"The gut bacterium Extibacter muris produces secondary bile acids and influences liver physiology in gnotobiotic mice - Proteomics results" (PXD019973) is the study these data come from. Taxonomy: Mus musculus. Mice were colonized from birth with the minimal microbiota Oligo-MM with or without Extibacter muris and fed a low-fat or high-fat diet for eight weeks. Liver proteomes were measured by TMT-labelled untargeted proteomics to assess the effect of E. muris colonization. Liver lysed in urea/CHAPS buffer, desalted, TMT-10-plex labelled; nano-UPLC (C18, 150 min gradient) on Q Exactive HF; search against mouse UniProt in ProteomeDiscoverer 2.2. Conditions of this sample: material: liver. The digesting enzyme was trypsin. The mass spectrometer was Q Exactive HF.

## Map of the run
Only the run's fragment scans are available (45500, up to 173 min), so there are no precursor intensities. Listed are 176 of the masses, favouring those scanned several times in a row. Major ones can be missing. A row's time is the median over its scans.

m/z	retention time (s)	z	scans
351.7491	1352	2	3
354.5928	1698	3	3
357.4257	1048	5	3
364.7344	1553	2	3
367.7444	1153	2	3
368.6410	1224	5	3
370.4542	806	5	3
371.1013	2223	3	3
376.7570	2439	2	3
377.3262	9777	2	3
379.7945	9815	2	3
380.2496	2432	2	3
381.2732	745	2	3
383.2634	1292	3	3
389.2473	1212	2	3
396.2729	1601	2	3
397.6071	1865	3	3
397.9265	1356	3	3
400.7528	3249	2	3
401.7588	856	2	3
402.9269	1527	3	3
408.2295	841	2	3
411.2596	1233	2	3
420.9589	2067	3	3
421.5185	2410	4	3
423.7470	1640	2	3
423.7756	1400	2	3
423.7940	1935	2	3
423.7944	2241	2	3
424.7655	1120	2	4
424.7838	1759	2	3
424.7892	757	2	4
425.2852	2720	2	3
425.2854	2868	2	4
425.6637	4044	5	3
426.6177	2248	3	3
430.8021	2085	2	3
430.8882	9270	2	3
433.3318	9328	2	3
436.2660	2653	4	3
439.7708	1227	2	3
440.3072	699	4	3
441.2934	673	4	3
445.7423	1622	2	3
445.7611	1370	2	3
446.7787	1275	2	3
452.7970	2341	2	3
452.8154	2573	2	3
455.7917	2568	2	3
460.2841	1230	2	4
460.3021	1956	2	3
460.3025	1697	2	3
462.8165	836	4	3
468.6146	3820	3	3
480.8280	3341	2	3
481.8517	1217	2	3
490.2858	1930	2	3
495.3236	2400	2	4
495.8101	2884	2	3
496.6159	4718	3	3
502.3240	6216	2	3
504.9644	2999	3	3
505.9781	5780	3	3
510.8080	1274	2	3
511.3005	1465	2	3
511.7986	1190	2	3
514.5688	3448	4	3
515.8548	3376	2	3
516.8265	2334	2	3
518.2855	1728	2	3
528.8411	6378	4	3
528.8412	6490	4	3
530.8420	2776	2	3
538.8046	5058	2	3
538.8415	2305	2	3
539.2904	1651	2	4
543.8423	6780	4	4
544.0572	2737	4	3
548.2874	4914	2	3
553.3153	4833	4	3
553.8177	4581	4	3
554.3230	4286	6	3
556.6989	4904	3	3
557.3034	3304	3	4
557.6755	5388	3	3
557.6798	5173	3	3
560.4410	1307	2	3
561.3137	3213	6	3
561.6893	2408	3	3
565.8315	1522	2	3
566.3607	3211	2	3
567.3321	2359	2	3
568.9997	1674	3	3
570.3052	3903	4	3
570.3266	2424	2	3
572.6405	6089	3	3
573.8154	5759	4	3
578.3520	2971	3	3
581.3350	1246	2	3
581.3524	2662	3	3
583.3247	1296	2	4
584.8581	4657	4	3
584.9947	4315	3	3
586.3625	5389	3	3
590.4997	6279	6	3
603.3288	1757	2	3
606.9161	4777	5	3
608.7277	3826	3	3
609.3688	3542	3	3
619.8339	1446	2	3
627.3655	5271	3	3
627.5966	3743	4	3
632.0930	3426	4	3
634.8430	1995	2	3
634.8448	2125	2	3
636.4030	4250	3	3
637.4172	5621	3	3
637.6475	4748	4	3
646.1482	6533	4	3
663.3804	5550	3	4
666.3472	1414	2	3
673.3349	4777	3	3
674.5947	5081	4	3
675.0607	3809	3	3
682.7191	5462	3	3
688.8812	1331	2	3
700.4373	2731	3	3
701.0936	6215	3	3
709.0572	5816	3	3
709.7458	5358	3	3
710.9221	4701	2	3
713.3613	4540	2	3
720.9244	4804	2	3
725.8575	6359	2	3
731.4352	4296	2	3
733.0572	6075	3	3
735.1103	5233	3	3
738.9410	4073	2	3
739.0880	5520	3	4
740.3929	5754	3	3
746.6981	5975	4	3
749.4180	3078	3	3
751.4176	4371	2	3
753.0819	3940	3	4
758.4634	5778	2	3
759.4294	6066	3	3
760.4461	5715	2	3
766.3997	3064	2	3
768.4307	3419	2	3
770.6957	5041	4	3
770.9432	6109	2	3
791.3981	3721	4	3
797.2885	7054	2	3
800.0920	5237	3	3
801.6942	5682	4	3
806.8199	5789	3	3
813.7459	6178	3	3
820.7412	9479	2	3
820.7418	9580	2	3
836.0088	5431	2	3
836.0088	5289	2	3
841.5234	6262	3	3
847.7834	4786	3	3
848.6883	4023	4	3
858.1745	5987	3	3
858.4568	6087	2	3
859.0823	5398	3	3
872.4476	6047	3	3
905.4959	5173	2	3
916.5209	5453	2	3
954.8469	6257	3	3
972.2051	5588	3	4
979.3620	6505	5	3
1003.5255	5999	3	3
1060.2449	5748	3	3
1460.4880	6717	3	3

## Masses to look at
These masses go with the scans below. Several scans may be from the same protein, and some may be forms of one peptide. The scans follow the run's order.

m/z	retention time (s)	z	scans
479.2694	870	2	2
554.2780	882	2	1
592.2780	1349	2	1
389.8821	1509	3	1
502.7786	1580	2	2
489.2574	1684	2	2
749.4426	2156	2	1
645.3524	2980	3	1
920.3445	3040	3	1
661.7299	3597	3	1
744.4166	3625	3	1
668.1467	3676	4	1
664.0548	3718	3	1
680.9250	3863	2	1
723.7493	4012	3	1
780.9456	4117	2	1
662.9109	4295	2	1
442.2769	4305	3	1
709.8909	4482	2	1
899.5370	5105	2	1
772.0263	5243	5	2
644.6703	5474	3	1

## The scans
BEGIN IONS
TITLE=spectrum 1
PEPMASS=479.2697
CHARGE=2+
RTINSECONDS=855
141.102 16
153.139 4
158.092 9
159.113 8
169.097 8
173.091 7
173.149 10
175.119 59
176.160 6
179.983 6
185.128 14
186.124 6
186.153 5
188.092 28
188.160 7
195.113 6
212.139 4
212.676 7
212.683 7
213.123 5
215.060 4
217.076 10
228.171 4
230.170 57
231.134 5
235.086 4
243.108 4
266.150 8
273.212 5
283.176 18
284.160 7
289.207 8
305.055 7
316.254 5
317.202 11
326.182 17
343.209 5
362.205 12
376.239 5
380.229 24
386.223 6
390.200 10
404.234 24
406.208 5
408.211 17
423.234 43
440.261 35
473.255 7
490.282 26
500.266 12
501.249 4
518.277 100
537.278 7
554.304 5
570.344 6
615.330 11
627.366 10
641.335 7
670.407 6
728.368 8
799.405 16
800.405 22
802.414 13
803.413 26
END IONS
Fragment ions:
ion	m/z
internal PA-CO	141.10
y1-NH3	158.09
internal PA	169.10
y1	175.12
internal PP	195.11
whole tag	230.17
internal PPA	266.15
a1	289.21
b1	317.20
y3-NH3	326.18
y3	343.21
a2	376.24
b2-H2O	386.22
b2	404.23
y4-NH3	423.23
y4	440.26
a3	490.28
b3-H2O	500.27
b3-NH3	501.25
b3	518.28
y5-NH3	537.28
y5	554.30
b4	615.33
y6	641.34
What it could be:
1. (+229.16)-SSNPPAR | 0.95
Protein: Eukaryotic translation initiation factor 4B (Eif4b, Q8BGD9) (or a close relative)

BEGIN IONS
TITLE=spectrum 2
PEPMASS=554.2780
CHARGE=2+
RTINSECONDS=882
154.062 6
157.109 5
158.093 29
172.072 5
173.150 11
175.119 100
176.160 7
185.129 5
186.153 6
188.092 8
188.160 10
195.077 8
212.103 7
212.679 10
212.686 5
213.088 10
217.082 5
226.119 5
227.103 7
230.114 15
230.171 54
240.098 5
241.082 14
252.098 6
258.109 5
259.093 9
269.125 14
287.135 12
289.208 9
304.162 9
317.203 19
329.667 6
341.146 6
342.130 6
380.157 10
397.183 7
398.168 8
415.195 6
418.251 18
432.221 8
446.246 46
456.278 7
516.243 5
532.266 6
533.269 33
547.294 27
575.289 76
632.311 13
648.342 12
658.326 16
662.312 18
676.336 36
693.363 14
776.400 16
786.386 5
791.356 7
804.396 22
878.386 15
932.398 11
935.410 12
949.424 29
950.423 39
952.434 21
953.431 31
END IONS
Fragment ions:
ion	m/z
y1-H2O	157.11
y1-NH3	158.09
y1	175.12
internal TQ-H2O	212.10
internal TQ	230.11
whole tag	230.17
internal QE-H2O	240.10
internal EE-H2O	241.08
internal QE	258.11
internal EE	259.09
y2-NH3	287.14
a1	289.21
y2	304.16
b1	317.20
y3-NH3	415.20
a2	418.25
y3	432.22
b2	446.25
y4-NH3	516.24
y4	533.27
a3	547.29
b3	575.29
a4	648.34
b4-H2O	658.33
y5	662.31
b4	676.34
a5	776.40
b5-H2O	786.39
y6	791.36
b5	804.40
What it could be:
1. (+229.16)-SEETQER | 0.99
Protein: Eukaryotic translation initiation factor 4B (Eif4b, Q8BGD9)

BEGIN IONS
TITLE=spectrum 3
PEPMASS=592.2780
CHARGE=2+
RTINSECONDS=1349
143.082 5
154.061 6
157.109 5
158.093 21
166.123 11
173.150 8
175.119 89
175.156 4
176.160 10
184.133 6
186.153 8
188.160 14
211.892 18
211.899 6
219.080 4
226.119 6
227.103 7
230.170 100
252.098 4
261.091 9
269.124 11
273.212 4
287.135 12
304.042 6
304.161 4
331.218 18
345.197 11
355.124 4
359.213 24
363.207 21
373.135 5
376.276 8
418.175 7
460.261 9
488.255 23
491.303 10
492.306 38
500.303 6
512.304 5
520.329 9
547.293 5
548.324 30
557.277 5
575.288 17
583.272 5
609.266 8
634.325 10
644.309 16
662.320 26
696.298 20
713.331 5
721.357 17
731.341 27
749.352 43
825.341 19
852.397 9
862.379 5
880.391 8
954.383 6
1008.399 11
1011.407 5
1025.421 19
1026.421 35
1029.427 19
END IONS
Fragment ions:
ion	m/z
y1-H2O	157.11
y1-NH3	158.09
y1	175.12
internal SM	219.08
whole tag	230.17
internal ME	261.09
y2-NH3	287.14
y2	304.16
a1	331.22
b1	359.21
y3-NH3	418.18
a2	460.26
b2	488.26
a3	547.29
b3-H2O	557.28
b3	575.29
prec-H2O++	583.27
y5	609.27
a4	634.33
b4-H2O	644.31
b4	662.32
y6	696.30
a5	721.36
b5-H2O	731.34
b5	749.35
y7	825.34
a6	852.40
b6-H2O	862.38
b6	880.39
What it could be:
1. (+229.16)-EESSSMER | 0.99
Protein: Major urinary protein 3 (Mup3, P04939)

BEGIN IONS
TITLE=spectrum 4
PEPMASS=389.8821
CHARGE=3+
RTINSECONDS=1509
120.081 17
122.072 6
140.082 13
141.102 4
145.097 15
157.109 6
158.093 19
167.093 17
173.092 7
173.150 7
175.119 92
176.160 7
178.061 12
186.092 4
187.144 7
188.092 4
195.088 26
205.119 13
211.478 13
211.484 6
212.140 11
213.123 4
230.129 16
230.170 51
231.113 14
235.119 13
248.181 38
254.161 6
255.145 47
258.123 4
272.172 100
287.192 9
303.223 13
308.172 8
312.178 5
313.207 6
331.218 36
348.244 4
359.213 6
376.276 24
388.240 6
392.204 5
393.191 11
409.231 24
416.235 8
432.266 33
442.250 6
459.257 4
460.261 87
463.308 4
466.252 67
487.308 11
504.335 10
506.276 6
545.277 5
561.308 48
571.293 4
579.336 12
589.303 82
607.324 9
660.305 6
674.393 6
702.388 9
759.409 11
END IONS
Fragment ions:
ion	m/z
y1-H2O	157.11
y1-NH3	158.09
internal GH-CO	167.09
y1	175.12
internal GH	195.09
y3++	205.12
whole tag	230.17
internal HP	235.12
y2-H2O	254.16
y2-NH3	255.15
y2	272.17
a1	303.22
internal LGH	308.17
b1	331.22
y3-NH3	392.20
y3	409.23
a2	432.27
b2-H2O	442.25
b2	460.26
y4	466.25
a3	561.31
b3-H2O	571.29
y5	579.34
b3	589.30
a4	674.39
b4	702.39
b5	759.41
What it could be:
1. (+229.16)-TEELGHPR | 0.99
Protein: Inorganic pyrophosphatase 2, mitochondrial (Ppa2, Q91VM9)

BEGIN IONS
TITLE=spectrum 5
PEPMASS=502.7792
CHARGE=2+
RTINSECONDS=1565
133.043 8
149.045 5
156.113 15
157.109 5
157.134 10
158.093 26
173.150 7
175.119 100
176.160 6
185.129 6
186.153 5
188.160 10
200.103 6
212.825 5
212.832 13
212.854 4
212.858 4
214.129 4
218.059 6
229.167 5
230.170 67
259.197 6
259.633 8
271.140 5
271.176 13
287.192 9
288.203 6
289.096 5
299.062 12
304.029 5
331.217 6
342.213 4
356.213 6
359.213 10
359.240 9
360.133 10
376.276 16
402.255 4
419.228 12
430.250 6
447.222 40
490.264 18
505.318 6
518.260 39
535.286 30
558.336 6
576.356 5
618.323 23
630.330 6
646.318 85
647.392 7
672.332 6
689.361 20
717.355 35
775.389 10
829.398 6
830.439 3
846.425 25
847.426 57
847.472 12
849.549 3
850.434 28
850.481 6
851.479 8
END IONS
Fragment ions:
ion	m/z
immonium C(cam)	133.04
y1-H2O	157.11
internal AL-CO	157.13
y1-NH3	158.09
y1	175.12
internal AL	185.13
internal AQ	200.10
whole tag	230.17
a1	259.20
internal AQA	271.14
y2-NH3	271.18
b1	287.19
y2	288.20
y3-NH3	342.21
y3	359.24
internal C(+57.02)AQ	360.13
a2	419.23
b2	447.22
a3	490.26
b3	518.26
y5	558.34
a4	618.32
b4	646.32
a5	689.36
b5	717.36
b6	830.44
What it could be:
1. (+229.16)-GC(+57.02)AQALR | 0.99
Protein: Adenosylhomocysteinase (Ahcy, P50247)

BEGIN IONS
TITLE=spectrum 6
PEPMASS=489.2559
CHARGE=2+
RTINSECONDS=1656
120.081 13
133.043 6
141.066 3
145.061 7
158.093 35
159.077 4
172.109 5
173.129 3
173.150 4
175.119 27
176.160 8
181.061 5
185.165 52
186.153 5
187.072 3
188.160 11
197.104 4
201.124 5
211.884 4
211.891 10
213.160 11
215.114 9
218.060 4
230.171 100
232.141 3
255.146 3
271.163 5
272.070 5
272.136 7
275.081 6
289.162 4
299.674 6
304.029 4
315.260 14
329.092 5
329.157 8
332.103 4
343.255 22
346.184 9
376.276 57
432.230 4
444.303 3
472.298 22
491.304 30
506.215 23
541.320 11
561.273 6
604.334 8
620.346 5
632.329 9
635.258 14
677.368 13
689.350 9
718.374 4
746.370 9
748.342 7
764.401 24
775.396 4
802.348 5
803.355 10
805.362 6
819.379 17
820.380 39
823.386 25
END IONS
Fragment ions:
ion	m/z
immonium C(cam)	133.04
y1-NH3	158.09
y1	175.12
y2-NH3	215.11
whole tag	230.17
y2	232.14
y3-NH3	272.14
internal C(+57.02)GG	275.08
y3	289.16
a1	315.26
y4-NH3	329.16
internal C(+57.02)GGG	332.10
b1	343.26
y4	346.18
a2	444.30
b2	472.30
y5	506.22
a3	604.33
b3	632.33
y6	635.26
b4	689.35
a5	718.37
b5	746.37
What it could be:
1. (+229.16)-LEC(+57.02)GGGR | 0.99
Protein: Aldehyde dehydrogenase 1A1 (Aldh1a1, P24549) (or a close relative)

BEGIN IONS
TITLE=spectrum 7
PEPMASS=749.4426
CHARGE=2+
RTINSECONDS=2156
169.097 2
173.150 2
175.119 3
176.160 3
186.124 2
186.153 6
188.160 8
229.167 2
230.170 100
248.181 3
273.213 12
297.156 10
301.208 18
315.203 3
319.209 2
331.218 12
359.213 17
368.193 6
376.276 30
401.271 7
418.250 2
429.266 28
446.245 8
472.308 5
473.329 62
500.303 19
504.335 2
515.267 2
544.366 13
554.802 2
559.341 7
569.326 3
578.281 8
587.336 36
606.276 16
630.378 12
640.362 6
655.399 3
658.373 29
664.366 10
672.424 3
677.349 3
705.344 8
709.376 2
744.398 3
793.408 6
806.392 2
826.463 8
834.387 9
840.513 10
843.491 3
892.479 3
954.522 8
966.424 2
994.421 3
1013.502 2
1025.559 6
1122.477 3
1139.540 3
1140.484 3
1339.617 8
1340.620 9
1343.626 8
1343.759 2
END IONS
Fragment ions:
ion	m/z
internal AP	169.10
whole tag	230.17
a1	273.21
internal PAQ	297.16
b1	301.21
internal APAQ	368.19
y1	376.28
a2	401.27
b2	429.27
a3	472.31
y2	473.33
b3	500.30
y3	544.37
a4	559.34
b4-H2O	569.33
b4	587.34
a5	630.38
b5-H2O	640.36
y4-NH3	655.40
b5	658.37
y4	672.42
b7	826.46
y6	840.51
b8	954.52
b9	1025.56
What it could be:
1. (+229.16)-AQASAPAQAPK(+229.16) | 0.99
Protein: Large ribosomal subunit protein eL29 (Rpl29, P47915)
Likely co-fragmented peptide: (+229.16)-ESC(+57.02)VEC(+57.02)QK(+229.16), charge 2, m/z 749.38; its peaks: b2 446.25, y2 504.34, b3 606.28, y3 664.37, b4 705.34, y4 793.41, b5 834.39, y5 892.48, b6 994.42, b7 1122.48, y7 1139.54

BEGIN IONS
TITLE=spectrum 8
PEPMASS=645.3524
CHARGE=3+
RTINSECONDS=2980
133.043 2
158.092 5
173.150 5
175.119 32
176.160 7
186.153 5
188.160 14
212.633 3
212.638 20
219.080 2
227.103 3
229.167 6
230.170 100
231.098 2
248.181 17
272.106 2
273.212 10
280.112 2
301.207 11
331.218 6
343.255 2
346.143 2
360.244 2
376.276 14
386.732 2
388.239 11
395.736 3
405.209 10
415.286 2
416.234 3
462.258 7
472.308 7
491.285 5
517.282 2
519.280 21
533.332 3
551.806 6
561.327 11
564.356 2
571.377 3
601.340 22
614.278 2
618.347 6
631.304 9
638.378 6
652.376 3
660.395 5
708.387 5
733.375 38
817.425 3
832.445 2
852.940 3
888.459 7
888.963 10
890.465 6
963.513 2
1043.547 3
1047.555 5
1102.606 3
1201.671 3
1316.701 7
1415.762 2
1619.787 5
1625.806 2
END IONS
Fragment ions:
ion	m/z
y1-NH3	158.09
y1	175.12
internal SM	219.08
internal PE	227.10
whole tag	230.17
internal ET	231.10
a1	273.21
b1	301.21
internal MVD	346.14
a2	360.24
b2	388.24
y3	405.21
internal GK(+229.16)	415.29
internal GGK(+229.16)	472.31
a3	491.29
b3	519.28
y8++	551.81
internal VGGK(+229.16)	571.38
y9++	601.34
y5-NH3	614.28
b4	618.35
y5	631.30
b9++	652.38
y11++	708.39
b5	733.38
y13++	817.43
b6	832.45
y8	1102.61
y9	1201.67
y10	1316.70
y11	1415.76
What it could be:
1. (+229.16)-ASMVDVGGK(+229.16)PETER | 0.99
Protein: Molybdenum cofactor biosynthesis protein 1 (Mocs1, Q5RKZ7)

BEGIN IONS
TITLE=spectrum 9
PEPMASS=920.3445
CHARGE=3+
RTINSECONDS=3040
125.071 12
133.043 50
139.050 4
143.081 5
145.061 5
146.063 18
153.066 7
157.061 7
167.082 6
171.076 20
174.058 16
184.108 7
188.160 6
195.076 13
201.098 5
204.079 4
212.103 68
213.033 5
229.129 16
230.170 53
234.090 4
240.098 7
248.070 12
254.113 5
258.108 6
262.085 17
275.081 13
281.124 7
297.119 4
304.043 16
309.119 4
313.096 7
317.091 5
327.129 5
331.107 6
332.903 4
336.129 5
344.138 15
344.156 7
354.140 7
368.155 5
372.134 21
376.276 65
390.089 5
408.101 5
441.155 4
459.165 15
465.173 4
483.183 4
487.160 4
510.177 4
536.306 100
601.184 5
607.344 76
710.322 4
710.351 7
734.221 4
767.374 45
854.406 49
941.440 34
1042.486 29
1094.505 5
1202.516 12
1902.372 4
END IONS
Fragment ions:
ion	m/z
immonium C(cam)	133.04
internal GS	145.06
a1	146.06
b1	174.06
internal PN-CO	184.11
internal PN	212.10
whole tag	230.17
internal C(+57.02)T-CO	234.09
internal C(+57.02)S	248.07
internal C(+57.02)T	262.09
internal NC(+57.02)	275.08
internal DPN	327.13
internal PNC(+57.02)	372.13
y1	376.28
internal C(+57.02)SC(+57.02)-H2O	390.09
internal C(+57.02)SC(+57.02)	408.10
internal PNC(+57.02)S	459.17
internal DPNC(+57.02)	487.16
y2	536.31
y3	607.34
y4	767.37
y5	854.41
y6	941.44
y7	1042.49
y8	1202.52
What it could be:
1. (+42.01)-MDPNC(+57.02)SC(+57.02)STGGSC(+57.02)TC(+57.02)TSSC(+57.02)AC(+57.02)K(+229.16) | 0.90
Protein: Metallothionein-1 (Mt1, P02802)

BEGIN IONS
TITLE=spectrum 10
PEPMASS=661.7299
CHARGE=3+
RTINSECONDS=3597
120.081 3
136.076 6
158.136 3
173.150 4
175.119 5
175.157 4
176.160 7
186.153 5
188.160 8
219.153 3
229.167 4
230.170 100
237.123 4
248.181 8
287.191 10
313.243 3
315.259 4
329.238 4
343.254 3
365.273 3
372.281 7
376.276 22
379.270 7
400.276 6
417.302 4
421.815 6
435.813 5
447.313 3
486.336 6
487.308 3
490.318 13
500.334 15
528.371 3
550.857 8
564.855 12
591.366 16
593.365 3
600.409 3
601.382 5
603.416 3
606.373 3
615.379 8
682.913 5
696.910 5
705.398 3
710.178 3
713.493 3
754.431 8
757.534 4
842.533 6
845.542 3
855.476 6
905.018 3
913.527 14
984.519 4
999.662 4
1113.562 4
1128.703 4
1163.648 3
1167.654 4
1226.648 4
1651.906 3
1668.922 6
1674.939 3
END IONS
Fragment ions:
ion	m/z
immonium Y	136.08
whole tag	230.17
b1	287.19
a2	372.28
y1	376.28
b3++	379.27
b2	400.28
b4++	435.81
y2	490.32
b5++	500.33
b6++	564.86
y3	591.37
b7-H2O++	606.37
b7++	615.38
b8++	696.91
y4	754.43
b3	757.53
y5	855.48
y6	984.52
b5	999.66
y7	1113.56
b6	1128.70
y8	1226.65
What it could be:
1. (+229.16)-GLK(+229.16)LEETYTNK(+229.16) | 0.99
Protein: Hydroxymethylglutaryl-CoA synthase, mitochondrial (Hmgcs2, P54869)

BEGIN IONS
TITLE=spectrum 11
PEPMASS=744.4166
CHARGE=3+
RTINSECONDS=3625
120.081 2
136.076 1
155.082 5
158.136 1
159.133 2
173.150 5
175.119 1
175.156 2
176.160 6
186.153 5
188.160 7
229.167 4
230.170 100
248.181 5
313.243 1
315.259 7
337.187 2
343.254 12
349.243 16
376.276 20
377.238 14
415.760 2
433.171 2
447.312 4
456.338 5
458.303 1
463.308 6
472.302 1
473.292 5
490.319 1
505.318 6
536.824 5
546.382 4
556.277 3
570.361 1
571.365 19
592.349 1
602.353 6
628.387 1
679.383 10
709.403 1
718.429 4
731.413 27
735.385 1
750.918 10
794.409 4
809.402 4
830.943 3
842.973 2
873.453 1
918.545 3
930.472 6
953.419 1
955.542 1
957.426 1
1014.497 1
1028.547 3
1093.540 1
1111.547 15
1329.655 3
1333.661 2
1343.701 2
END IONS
Fragment ions:
ion	m/z
whole tag	230.17
a1	315.26
b1	343.25
y1	376.28
b2	456.34
y2	505.32
b3	571.37
y6++	602.35
b4	628.39
y4	731.41
b10++	750.92
y11++	830.94
internal PSTDK(+229.16)D	873.45
b8	1028.55
What it could be:
1. (+229.16)-LLDGPSTDK(+229.16)DPEEK(+229.16) | 0.99
Protein: Transcription elongation factor A protein 1 (Tcea1, P10711)

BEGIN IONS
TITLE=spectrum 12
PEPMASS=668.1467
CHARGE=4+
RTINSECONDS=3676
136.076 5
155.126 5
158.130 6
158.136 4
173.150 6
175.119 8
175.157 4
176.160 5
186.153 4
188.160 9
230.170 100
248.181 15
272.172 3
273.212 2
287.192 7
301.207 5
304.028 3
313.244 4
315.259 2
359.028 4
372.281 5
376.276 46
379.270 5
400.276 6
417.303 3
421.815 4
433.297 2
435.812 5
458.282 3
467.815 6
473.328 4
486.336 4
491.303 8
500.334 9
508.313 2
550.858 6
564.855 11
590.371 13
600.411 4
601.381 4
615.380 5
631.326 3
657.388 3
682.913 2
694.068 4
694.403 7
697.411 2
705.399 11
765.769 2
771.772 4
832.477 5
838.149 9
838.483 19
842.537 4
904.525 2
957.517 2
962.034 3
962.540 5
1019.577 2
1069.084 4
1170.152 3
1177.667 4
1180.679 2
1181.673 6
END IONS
Relative to scan 10, this peptide measures about 686.39 Da heavier. Recurring here: that scan's b1, b2, b3++, b4++, b5++, b6++, b7++ and y1.
Fragment ions:
ion	m/z
immonium Y	136.08
whole tag	230.17
b1	287.19
a2	372.28
y1	376.28
b3++	379.27
b2	400.28
b4++	435.81
y2	491.30
b5++	500.33
b6++	564.86
y3	590.37
b7++	615.38
b12+++	694.07
b12+++ isotope	694.40
y4	705.40
What it could be:
1. (+229.16)-GLK(+229.16)LEETYTNK(+229.16)DVDK(+229.16) | 0.99
Protein: Hydroxymethylglutaryl-CoA synthase, mitochondrial (Hmgcs2, P54869)

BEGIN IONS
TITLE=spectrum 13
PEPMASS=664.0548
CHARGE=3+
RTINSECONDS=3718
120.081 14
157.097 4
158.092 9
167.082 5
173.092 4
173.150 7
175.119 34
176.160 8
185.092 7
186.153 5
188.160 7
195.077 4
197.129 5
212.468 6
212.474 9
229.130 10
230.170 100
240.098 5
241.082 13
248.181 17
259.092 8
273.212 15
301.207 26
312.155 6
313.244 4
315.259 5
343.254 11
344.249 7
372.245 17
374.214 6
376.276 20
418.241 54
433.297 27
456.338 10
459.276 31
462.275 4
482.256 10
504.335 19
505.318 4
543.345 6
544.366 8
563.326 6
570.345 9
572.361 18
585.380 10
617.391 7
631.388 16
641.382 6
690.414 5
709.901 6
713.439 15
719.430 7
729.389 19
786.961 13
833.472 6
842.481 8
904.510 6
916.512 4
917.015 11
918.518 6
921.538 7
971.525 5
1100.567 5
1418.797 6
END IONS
Fragment ions:
ion	m/z
immonium F	120.08
y1-NH3	158.09
internal TA	173.09
y1	175.12
internal PV	197.13
y2-NH3	229.13
whole tag	230.17
a1	273.21
b1	301.21
internal PVD	312.16
a2	344.25
b2	372.25
y4	418.24
b3	459.28
internal GGAK(+229.16)	543.35
a4	544.37
y9-H2O++	570.35
b4	572.36
b9++	631.39
y12++	709.90
b5	719.43
y7	729.39
b12++	786.96
b7	833.47
b8	904.51
y12	1418.80
What it could be:
1. (+229.16)-AASIFGGAK(+229.16)PVDTAAR | 0.99
Protein: Eukaryotic translation initiation factor 4B (Eif4b, Q8BGD9)

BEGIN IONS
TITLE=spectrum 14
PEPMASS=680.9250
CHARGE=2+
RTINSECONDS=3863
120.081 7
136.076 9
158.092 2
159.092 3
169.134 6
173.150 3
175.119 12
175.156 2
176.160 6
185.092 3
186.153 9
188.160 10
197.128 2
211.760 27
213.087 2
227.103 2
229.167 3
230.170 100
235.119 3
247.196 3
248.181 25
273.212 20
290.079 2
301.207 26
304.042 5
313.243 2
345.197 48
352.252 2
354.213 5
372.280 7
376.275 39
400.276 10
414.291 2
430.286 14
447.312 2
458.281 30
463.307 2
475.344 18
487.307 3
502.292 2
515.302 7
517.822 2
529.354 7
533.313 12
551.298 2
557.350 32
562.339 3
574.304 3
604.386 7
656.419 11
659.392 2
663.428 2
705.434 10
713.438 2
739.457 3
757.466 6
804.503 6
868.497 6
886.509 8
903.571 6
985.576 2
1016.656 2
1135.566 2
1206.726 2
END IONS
Fragment ions:
ion	m/z
whole tag	230.17
b1	345.20
y1	376.28
a2	430.29
b2	458.28
y2	475.34
a3	529.35
b3	557.35
y3	604.39
b4	656.42
y4	705.43
b5-H2O	739.46
b5	757.47
y5	804.50
b6-H2O	868.50
b6	886.51
y6	903.57
b7	985.58
y7	1016.66
What it could be:
1. (+229.16)-DIVVTEVK(+229.16) | 0.99
Protein: Molybdenum cofactor biosynthesis protein 1 (Mocs1, Q5RKZ7)

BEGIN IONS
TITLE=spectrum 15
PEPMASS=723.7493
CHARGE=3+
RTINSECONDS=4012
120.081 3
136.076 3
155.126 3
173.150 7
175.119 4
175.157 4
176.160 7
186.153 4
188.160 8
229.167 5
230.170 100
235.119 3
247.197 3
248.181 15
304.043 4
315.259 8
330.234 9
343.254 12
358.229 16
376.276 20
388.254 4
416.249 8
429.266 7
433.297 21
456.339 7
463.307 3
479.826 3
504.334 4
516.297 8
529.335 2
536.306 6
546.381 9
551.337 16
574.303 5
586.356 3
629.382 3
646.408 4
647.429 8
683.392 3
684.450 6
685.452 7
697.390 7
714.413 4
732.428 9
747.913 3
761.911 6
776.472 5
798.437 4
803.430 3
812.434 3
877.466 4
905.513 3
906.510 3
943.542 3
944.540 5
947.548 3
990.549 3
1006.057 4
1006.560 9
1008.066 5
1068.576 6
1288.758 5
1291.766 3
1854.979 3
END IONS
Fragment ions:
ion	m/z
immonium Y	136.08
whole tag	230.17
a1	330.23
b1	358.23
y1	376.28
b2	429.27
y2	433.30
b3	516.30
y3	546.38
b6++	551.34
b4	629.38
y4	647.43
b8++	697.39
b9++	761.91
y5	776.47
b10-H2O++	803.43
b10++	812.43
y6	905.51
y12++	906.51
y7	1068.58
What it could be:
1. (+229.16)-QASLK(+229.16)DYEETIGK(+229.16) | 0.99
Protein: Alpha-aminoadipic semialdehyde dehydrogenase (Aldh7a1, Q9DBF1)

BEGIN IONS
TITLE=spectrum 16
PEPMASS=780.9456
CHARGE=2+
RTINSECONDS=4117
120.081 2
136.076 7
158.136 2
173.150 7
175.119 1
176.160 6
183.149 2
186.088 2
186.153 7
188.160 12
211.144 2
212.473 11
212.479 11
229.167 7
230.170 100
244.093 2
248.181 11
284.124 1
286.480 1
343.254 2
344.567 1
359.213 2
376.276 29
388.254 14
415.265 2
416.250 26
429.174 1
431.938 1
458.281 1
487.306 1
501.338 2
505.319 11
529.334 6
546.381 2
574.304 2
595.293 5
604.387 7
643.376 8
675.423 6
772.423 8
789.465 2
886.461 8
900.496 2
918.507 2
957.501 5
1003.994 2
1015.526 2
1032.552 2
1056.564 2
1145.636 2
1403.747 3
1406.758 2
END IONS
Fragment ions:
ion	m/z
whole tag	230.17
y1	376.28
a1	388.25
b1	416.25
internal NENA	429.17
y2-H2O	487.31
a2	501.34
y2	505.32
b2	529.33
y3	604.39
b3	643.38
y4	675.42
b4	772.42
y5	789.47
b5	886.46
y6-H2O	900.50
y6	918.51
b6	957.50
y7-NH3	1015.53
y7	1032.55
b7	1056.56
y8	1145.64
What it could be:
1. (+229.16)-WLNENAVEK(+229.16) | 0.99
Protein: Adenosylhomocysteinase (Ahcy, P50247)

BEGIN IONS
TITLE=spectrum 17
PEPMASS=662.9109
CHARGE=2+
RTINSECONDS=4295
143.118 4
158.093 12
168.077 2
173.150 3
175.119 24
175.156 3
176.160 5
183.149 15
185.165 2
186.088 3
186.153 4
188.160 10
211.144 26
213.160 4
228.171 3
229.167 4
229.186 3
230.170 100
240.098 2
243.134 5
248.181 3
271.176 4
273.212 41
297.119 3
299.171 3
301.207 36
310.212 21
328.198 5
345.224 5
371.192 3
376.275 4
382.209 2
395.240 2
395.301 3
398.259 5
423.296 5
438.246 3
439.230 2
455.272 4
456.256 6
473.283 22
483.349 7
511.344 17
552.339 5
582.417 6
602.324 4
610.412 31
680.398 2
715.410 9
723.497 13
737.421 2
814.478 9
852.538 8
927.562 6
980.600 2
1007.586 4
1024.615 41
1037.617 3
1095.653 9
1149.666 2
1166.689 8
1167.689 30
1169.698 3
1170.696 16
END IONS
Fragment ions:
ion	m/z
y1-NH3	158.09
y1	175.12
internal PL-CO	183.15
internal LV-CO	185.17
internal QG	186.09
internal PL	211.14
internal LV	213.16
whole tag	230.17
internal LE	243.13
y2-NH3	271.18
a1	273.21
internal QGL	299.17
b1	301.21
internal PLV	310.21
y3-NH3	328.20
y3	345.22
internal LEQ	371.19
b2	398.26
internal PLVL	423.30
y4-H2O	455.27
y4-NH3	456.26
y4	473.28
a3	483.35
b3	511.34
internal PLVLE	552.34
a4	582.42
y5	602.32
b4	610.41
internal PLVLEQ	680.40
y6	715.41
b5	723.50
y7	814.48
b6	852.54
y8	927.56
b7	980.60
y9-NH3	1007.59
y9	1024.62
b8	1037.62
What it could be:
1. (+229.16)-APLVLEQGLR | 0.99
Protein: Hydroxymethylglutaryl-CoA synthase, mitochondrial (Hmgcs2, P54869)

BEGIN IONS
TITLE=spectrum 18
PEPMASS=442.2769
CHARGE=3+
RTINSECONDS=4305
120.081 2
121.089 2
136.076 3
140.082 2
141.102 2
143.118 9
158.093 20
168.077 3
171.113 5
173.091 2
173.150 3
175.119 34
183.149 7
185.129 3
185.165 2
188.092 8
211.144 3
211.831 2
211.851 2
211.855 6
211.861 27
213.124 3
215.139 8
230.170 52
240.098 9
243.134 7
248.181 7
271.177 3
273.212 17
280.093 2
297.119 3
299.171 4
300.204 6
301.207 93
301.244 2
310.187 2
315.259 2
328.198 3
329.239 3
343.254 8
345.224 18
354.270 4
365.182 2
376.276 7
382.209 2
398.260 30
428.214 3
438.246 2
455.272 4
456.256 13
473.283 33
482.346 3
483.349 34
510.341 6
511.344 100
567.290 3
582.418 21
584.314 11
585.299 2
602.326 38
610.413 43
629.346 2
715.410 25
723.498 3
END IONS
The same neutral mass as scan 17, at another charge and at about the same time. The peaks in common include scan 17's b3, b4, b5, y1, y3, y4, y5 and y6.
Fragment ions:
ion	m/z
internal GL-CO	143.12
y1-NH3	158.09
internal GL	171.11
y1	175.12
internal PL-CO	183.15
internal PL	211.14
internal LE-CO	215.14
whole tag	230.17
internal LE	243.13
y2-NH3	271.18
a1	273.21
internal QGL	299.17
b1	301.21
y3-NH3	328.20
y3	345.22
b2	398.26
internal LEQG	428.21
y4-H2O	455.27
y4-NH3	456.26
y4	473.28
a3	483.35
b3	511.34
a4	582.42
y5-H2O	584.31
y5-NH3	585.30
y5	602.33
b4	610.41
y6	715.41
b5	723.50
What it could be:
1. (+229.16)-APLVLEQGLR | 0.99
Protein: Hydroxymethylglutaryl-CoA synthase, mitochondrial (Hmgcs2, P54869)

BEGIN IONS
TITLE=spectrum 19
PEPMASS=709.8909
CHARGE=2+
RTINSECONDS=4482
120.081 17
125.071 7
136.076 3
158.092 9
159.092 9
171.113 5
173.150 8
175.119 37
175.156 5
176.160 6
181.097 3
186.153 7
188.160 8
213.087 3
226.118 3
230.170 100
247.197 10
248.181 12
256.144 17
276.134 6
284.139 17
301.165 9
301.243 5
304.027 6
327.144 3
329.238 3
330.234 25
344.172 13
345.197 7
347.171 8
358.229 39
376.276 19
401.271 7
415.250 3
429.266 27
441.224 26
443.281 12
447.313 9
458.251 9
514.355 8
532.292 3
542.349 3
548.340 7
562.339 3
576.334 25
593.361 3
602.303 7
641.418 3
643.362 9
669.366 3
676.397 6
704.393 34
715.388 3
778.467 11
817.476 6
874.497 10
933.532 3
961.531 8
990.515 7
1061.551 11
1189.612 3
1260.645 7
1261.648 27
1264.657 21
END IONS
Fragment ions:
ion	m/z
immonium F	120.08
y1-NH3	158.09
immonium W	159.09
internal IG	171.11
y1	175.12
whole tag	230.17
internal PW-CO	256.14
internal FQ	276.13
internal PW	284.14
a1	330.23
y2-NH3	344.17
internal AFQ	347.17
b1	358.23
a2	401.27
b2	429.27
y3-NH3	441.22
y3	458.25
a3	548.34
b3	576.33
y5	602.30
a4	676.40
b4	704.39
y6	715.39
b5	817.48
b6	874.50
a7	933.53
b7	961.53
y8	990.52
y9	1061.55
What it could be:
1. (+229.16)-QAFQIGSPWR | 0.99
Protein: Aldehyde dehydrogenase 1A1 (Aldh1a1, P24549) (or a close relative)

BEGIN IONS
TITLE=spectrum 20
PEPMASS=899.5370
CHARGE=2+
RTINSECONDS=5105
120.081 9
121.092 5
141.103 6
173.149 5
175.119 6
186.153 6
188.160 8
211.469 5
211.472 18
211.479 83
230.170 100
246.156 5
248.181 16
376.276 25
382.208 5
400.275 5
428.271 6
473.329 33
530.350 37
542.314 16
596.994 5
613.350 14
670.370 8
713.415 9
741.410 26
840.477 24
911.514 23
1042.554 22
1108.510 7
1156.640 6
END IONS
Fragment ions:
ion	m/z
whole tag	230.17
y1	376.28
a2	400.28
b2	428.27
y2	473.33
y3	530.35
b4	542.31
b5	613.35
b6	670.37
a7	713.42
b7	741.41
b8	840.48
b9	911.51
b10	1042.55
What it could be:
1. (+229.16)-PTGGAGAVAMLIGPK(+229.16) | 0.99
Protein: Hydroxymethylglutaryl-CoA synthase, mitochondrial (Hmgcs2, P54869)

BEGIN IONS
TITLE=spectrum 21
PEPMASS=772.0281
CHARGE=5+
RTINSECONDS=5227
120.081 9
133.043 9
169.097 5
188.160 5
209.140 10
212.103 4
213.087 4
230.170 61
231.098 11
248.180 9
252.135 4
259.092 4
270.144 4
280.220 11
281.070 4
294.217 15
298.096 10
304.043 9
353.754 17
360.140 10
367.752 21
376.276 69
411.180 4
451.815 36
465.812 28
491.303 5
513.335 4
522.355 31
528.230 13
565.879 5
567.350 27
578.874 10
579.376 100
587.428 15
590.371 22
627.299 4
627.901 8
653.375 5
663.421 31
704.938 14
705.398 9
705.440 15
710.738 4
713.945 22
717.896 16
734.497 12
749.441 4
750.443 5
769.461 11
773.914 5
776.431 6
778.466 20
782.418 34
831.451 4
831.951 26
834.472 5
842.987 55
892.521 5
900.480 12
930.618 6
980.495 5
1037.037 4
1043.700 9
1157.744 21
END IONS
Fragment ions:
ion	m/z
immonium F	120.08
immonium C(cam)	133.04
internal PA	169.10
internal NP	212.10
internal TE-H2O	213.09
whole tag	230.17
internal TE	231.10
internal PAT-H2O	252.14
internal EE	259.09
internal PAT	270.14
b1++	294.22
internal C(+57.02)H	298.10
internal TEE	360.14
b2++	367.75
y1	376.28
internal IC(+57.02)H	411.18
b4++	465.81
y2	491.30
b5++	522.36
internal PATEE	528.23
y6++	567.35
b6++	579.38
b1	587.43
y3	590.37
internal PATEEV	627.30
b7++	627.90
y8++	653.38
b8++	663.42
b9-H2O++	704.94
y4	705.40
b9-H2O++ isotope	705.44
b9++	713.95
y9++	717.90
b2	734.50
b10-H2O++	769.46
y5	776.43
b10++	778.47
y10++	782.42
y11++	831.95
b11-NH3++	834.47
b11++	842.99
b12++	892.52
y12++	900.48
b4	930.62
y13++	980.50
y14++	1037.04
b5	1043.70
b6	1157.74
What it could be:
1. (+229.16)-K(+229.16)FPVLNPATEEVIC(+57.02)HVEEGDK(+229.16)ADVDK(+229.16) | 0.99
Protein: Aldehyde dehydrogenase 1A1 (Aldh1a1, P24549) (or a close relative)

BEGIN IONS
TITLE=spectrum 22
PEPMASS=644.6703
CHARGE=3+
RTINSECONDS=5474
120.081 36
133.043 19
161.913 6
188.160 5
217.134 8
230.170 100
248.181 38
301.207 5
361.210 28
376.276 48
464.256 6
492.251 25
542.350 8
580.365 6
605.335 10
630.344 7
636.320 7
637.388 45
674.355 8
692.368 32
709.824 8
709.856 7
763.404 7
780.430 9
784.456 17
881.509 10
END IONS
Fragment ions:
ion	m/z
immonium F	120.08
immonium C(cam)	133.04
whole tag	230.17
b1	361.21
y1	376.28
a2	464.26
b2	492.25
y3	580.37
b3	605.34
y4	637.39
b4-H2O	674.36
b4	692.37
b5	763.40
y5	784.46
y6	881.51
What it could be:
1. (+229.16)-MMLSAQC(+57.02)PFGGFK(+229.16) | 0.99
Protein: Aldehyde dehydrogenase 1A1 (Aldh1a1, P24549)

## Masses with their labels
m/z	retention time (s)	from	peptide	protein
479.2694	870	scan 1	(+229.16)-SSNPPAR	Eif4b (or a close relative)
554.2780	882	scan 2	(+229.16)-SEETQER	Eif4b
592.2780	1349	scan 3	(+229.16)-EESSSMER	Mup3
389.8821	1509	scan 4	(+229.16)-TEELGHPR	Ppa2
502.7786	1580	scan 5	(+229.16)-GC(+57.02)AQALR	Ahcy
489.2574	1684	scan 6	(+229.16)-LEC(+57.02)GGGR	Aldh1a1 (or a close relative)
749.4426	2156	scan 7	(+229.16)-AQASAPAQAPK(+229.16)	Rpl29
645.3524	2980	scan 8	(+229.16)-ASMVDVGGK(+229.16)PETER	Mocs1
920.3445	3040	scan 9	(+42.01)-MDPNC(+57.02)SC(+57.02)STGGSC(+57.02)TC(+57.02)TSSC(+57.02)AC(+57.02)K(+229.16)	Mt1
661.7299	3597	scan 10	(+229.16)-GLK(+229.16)LEETYTNK(+229.16)	Hmgcs2
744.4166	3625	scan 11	(+229.16)-LLDGPSTDK(+229.16)DPEEK(+229.16)	Tcea1
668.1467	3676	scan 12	(+229.16)-GLK(+229.16)LEETYTNK(+229.16)DVDK(+229.16)	Hmgcs2
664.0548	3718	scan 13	(+229.16)-AASIFGGAK(+229.16)PVDTAAR	Eif4b
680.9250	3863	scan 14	(+229.16)-DIVVTEVK(+229.16)	Mocs1
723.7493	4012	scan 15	(+229.16)-QASLK(+229.16)DYEETIGK(+229.16)	Aldh7a1
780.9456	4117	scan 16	(+229.16)-WLNENAVEK(+229.16)	Ahcy
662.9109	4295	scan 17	(+229.16)-APLVLEQGLR	Hmgcs2
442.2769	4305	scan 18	(+229.16)-APLVLEQGLR	Hmgcs2
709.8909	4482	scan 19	(+229.16)-QAFQIGSPWR	Aldh1a1 (or a close relative)
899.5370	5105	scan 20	(+229.16)-PTGGAGAVAMLIGPK(+229.16)	Hmgcs2
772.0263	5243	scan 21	(+229.16)-K(+229.16)FPVLNPATEEVIC(+57.02)HVEEGDK(+229.16)ADVDK(+229.16)	Aldh1a1 (or a close relative)
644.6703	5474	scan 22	(+229.16)-MMLSAQC(+57.02)PFGGFK(+229.16)	Aldh1a1

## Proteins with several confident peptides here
- Scans 1, 2 and 13: 3 peptides of Eukaryotic translation initiation factor 4B (Eif4b, Q8BGD9). These scans cover residues 357-372, 409-415 and 488-494 of its 611 residues. 1 of the peptides could also come from a close relative.
- Scans 5 and 16: 2 peptides of Adenosylhomocysteinase (Ahcy, P50247). These scans cover residues 227-233 and 310-318 of its 432 residues.
- Scans 6, 19, 21 and 22: 4 peptides of Aldehyde dehydrogenase 1A1 (Aldh1a1, P24549). These scans cover residues 37-62, 69-78, 368-374 and 458-470 of its 501 residues. 3 of the peptides could also come from a close relative.
- Scans 8 and 14: 2 peptides of Molybdenum cofactor biosynthesis protein 1 (Mocs1, Q5RKZ7). These scans cover residues 491-504 and 614-621 of its 636 residues.
- Scans 10, 12, 17, 18 and 20: 4 peptides of Hydroxymethylglutaryl-CoA synthase, mitochondrial (Hmgcs2, P54869). These scans cover residues 207-231 and 340-354 of its 508 residues.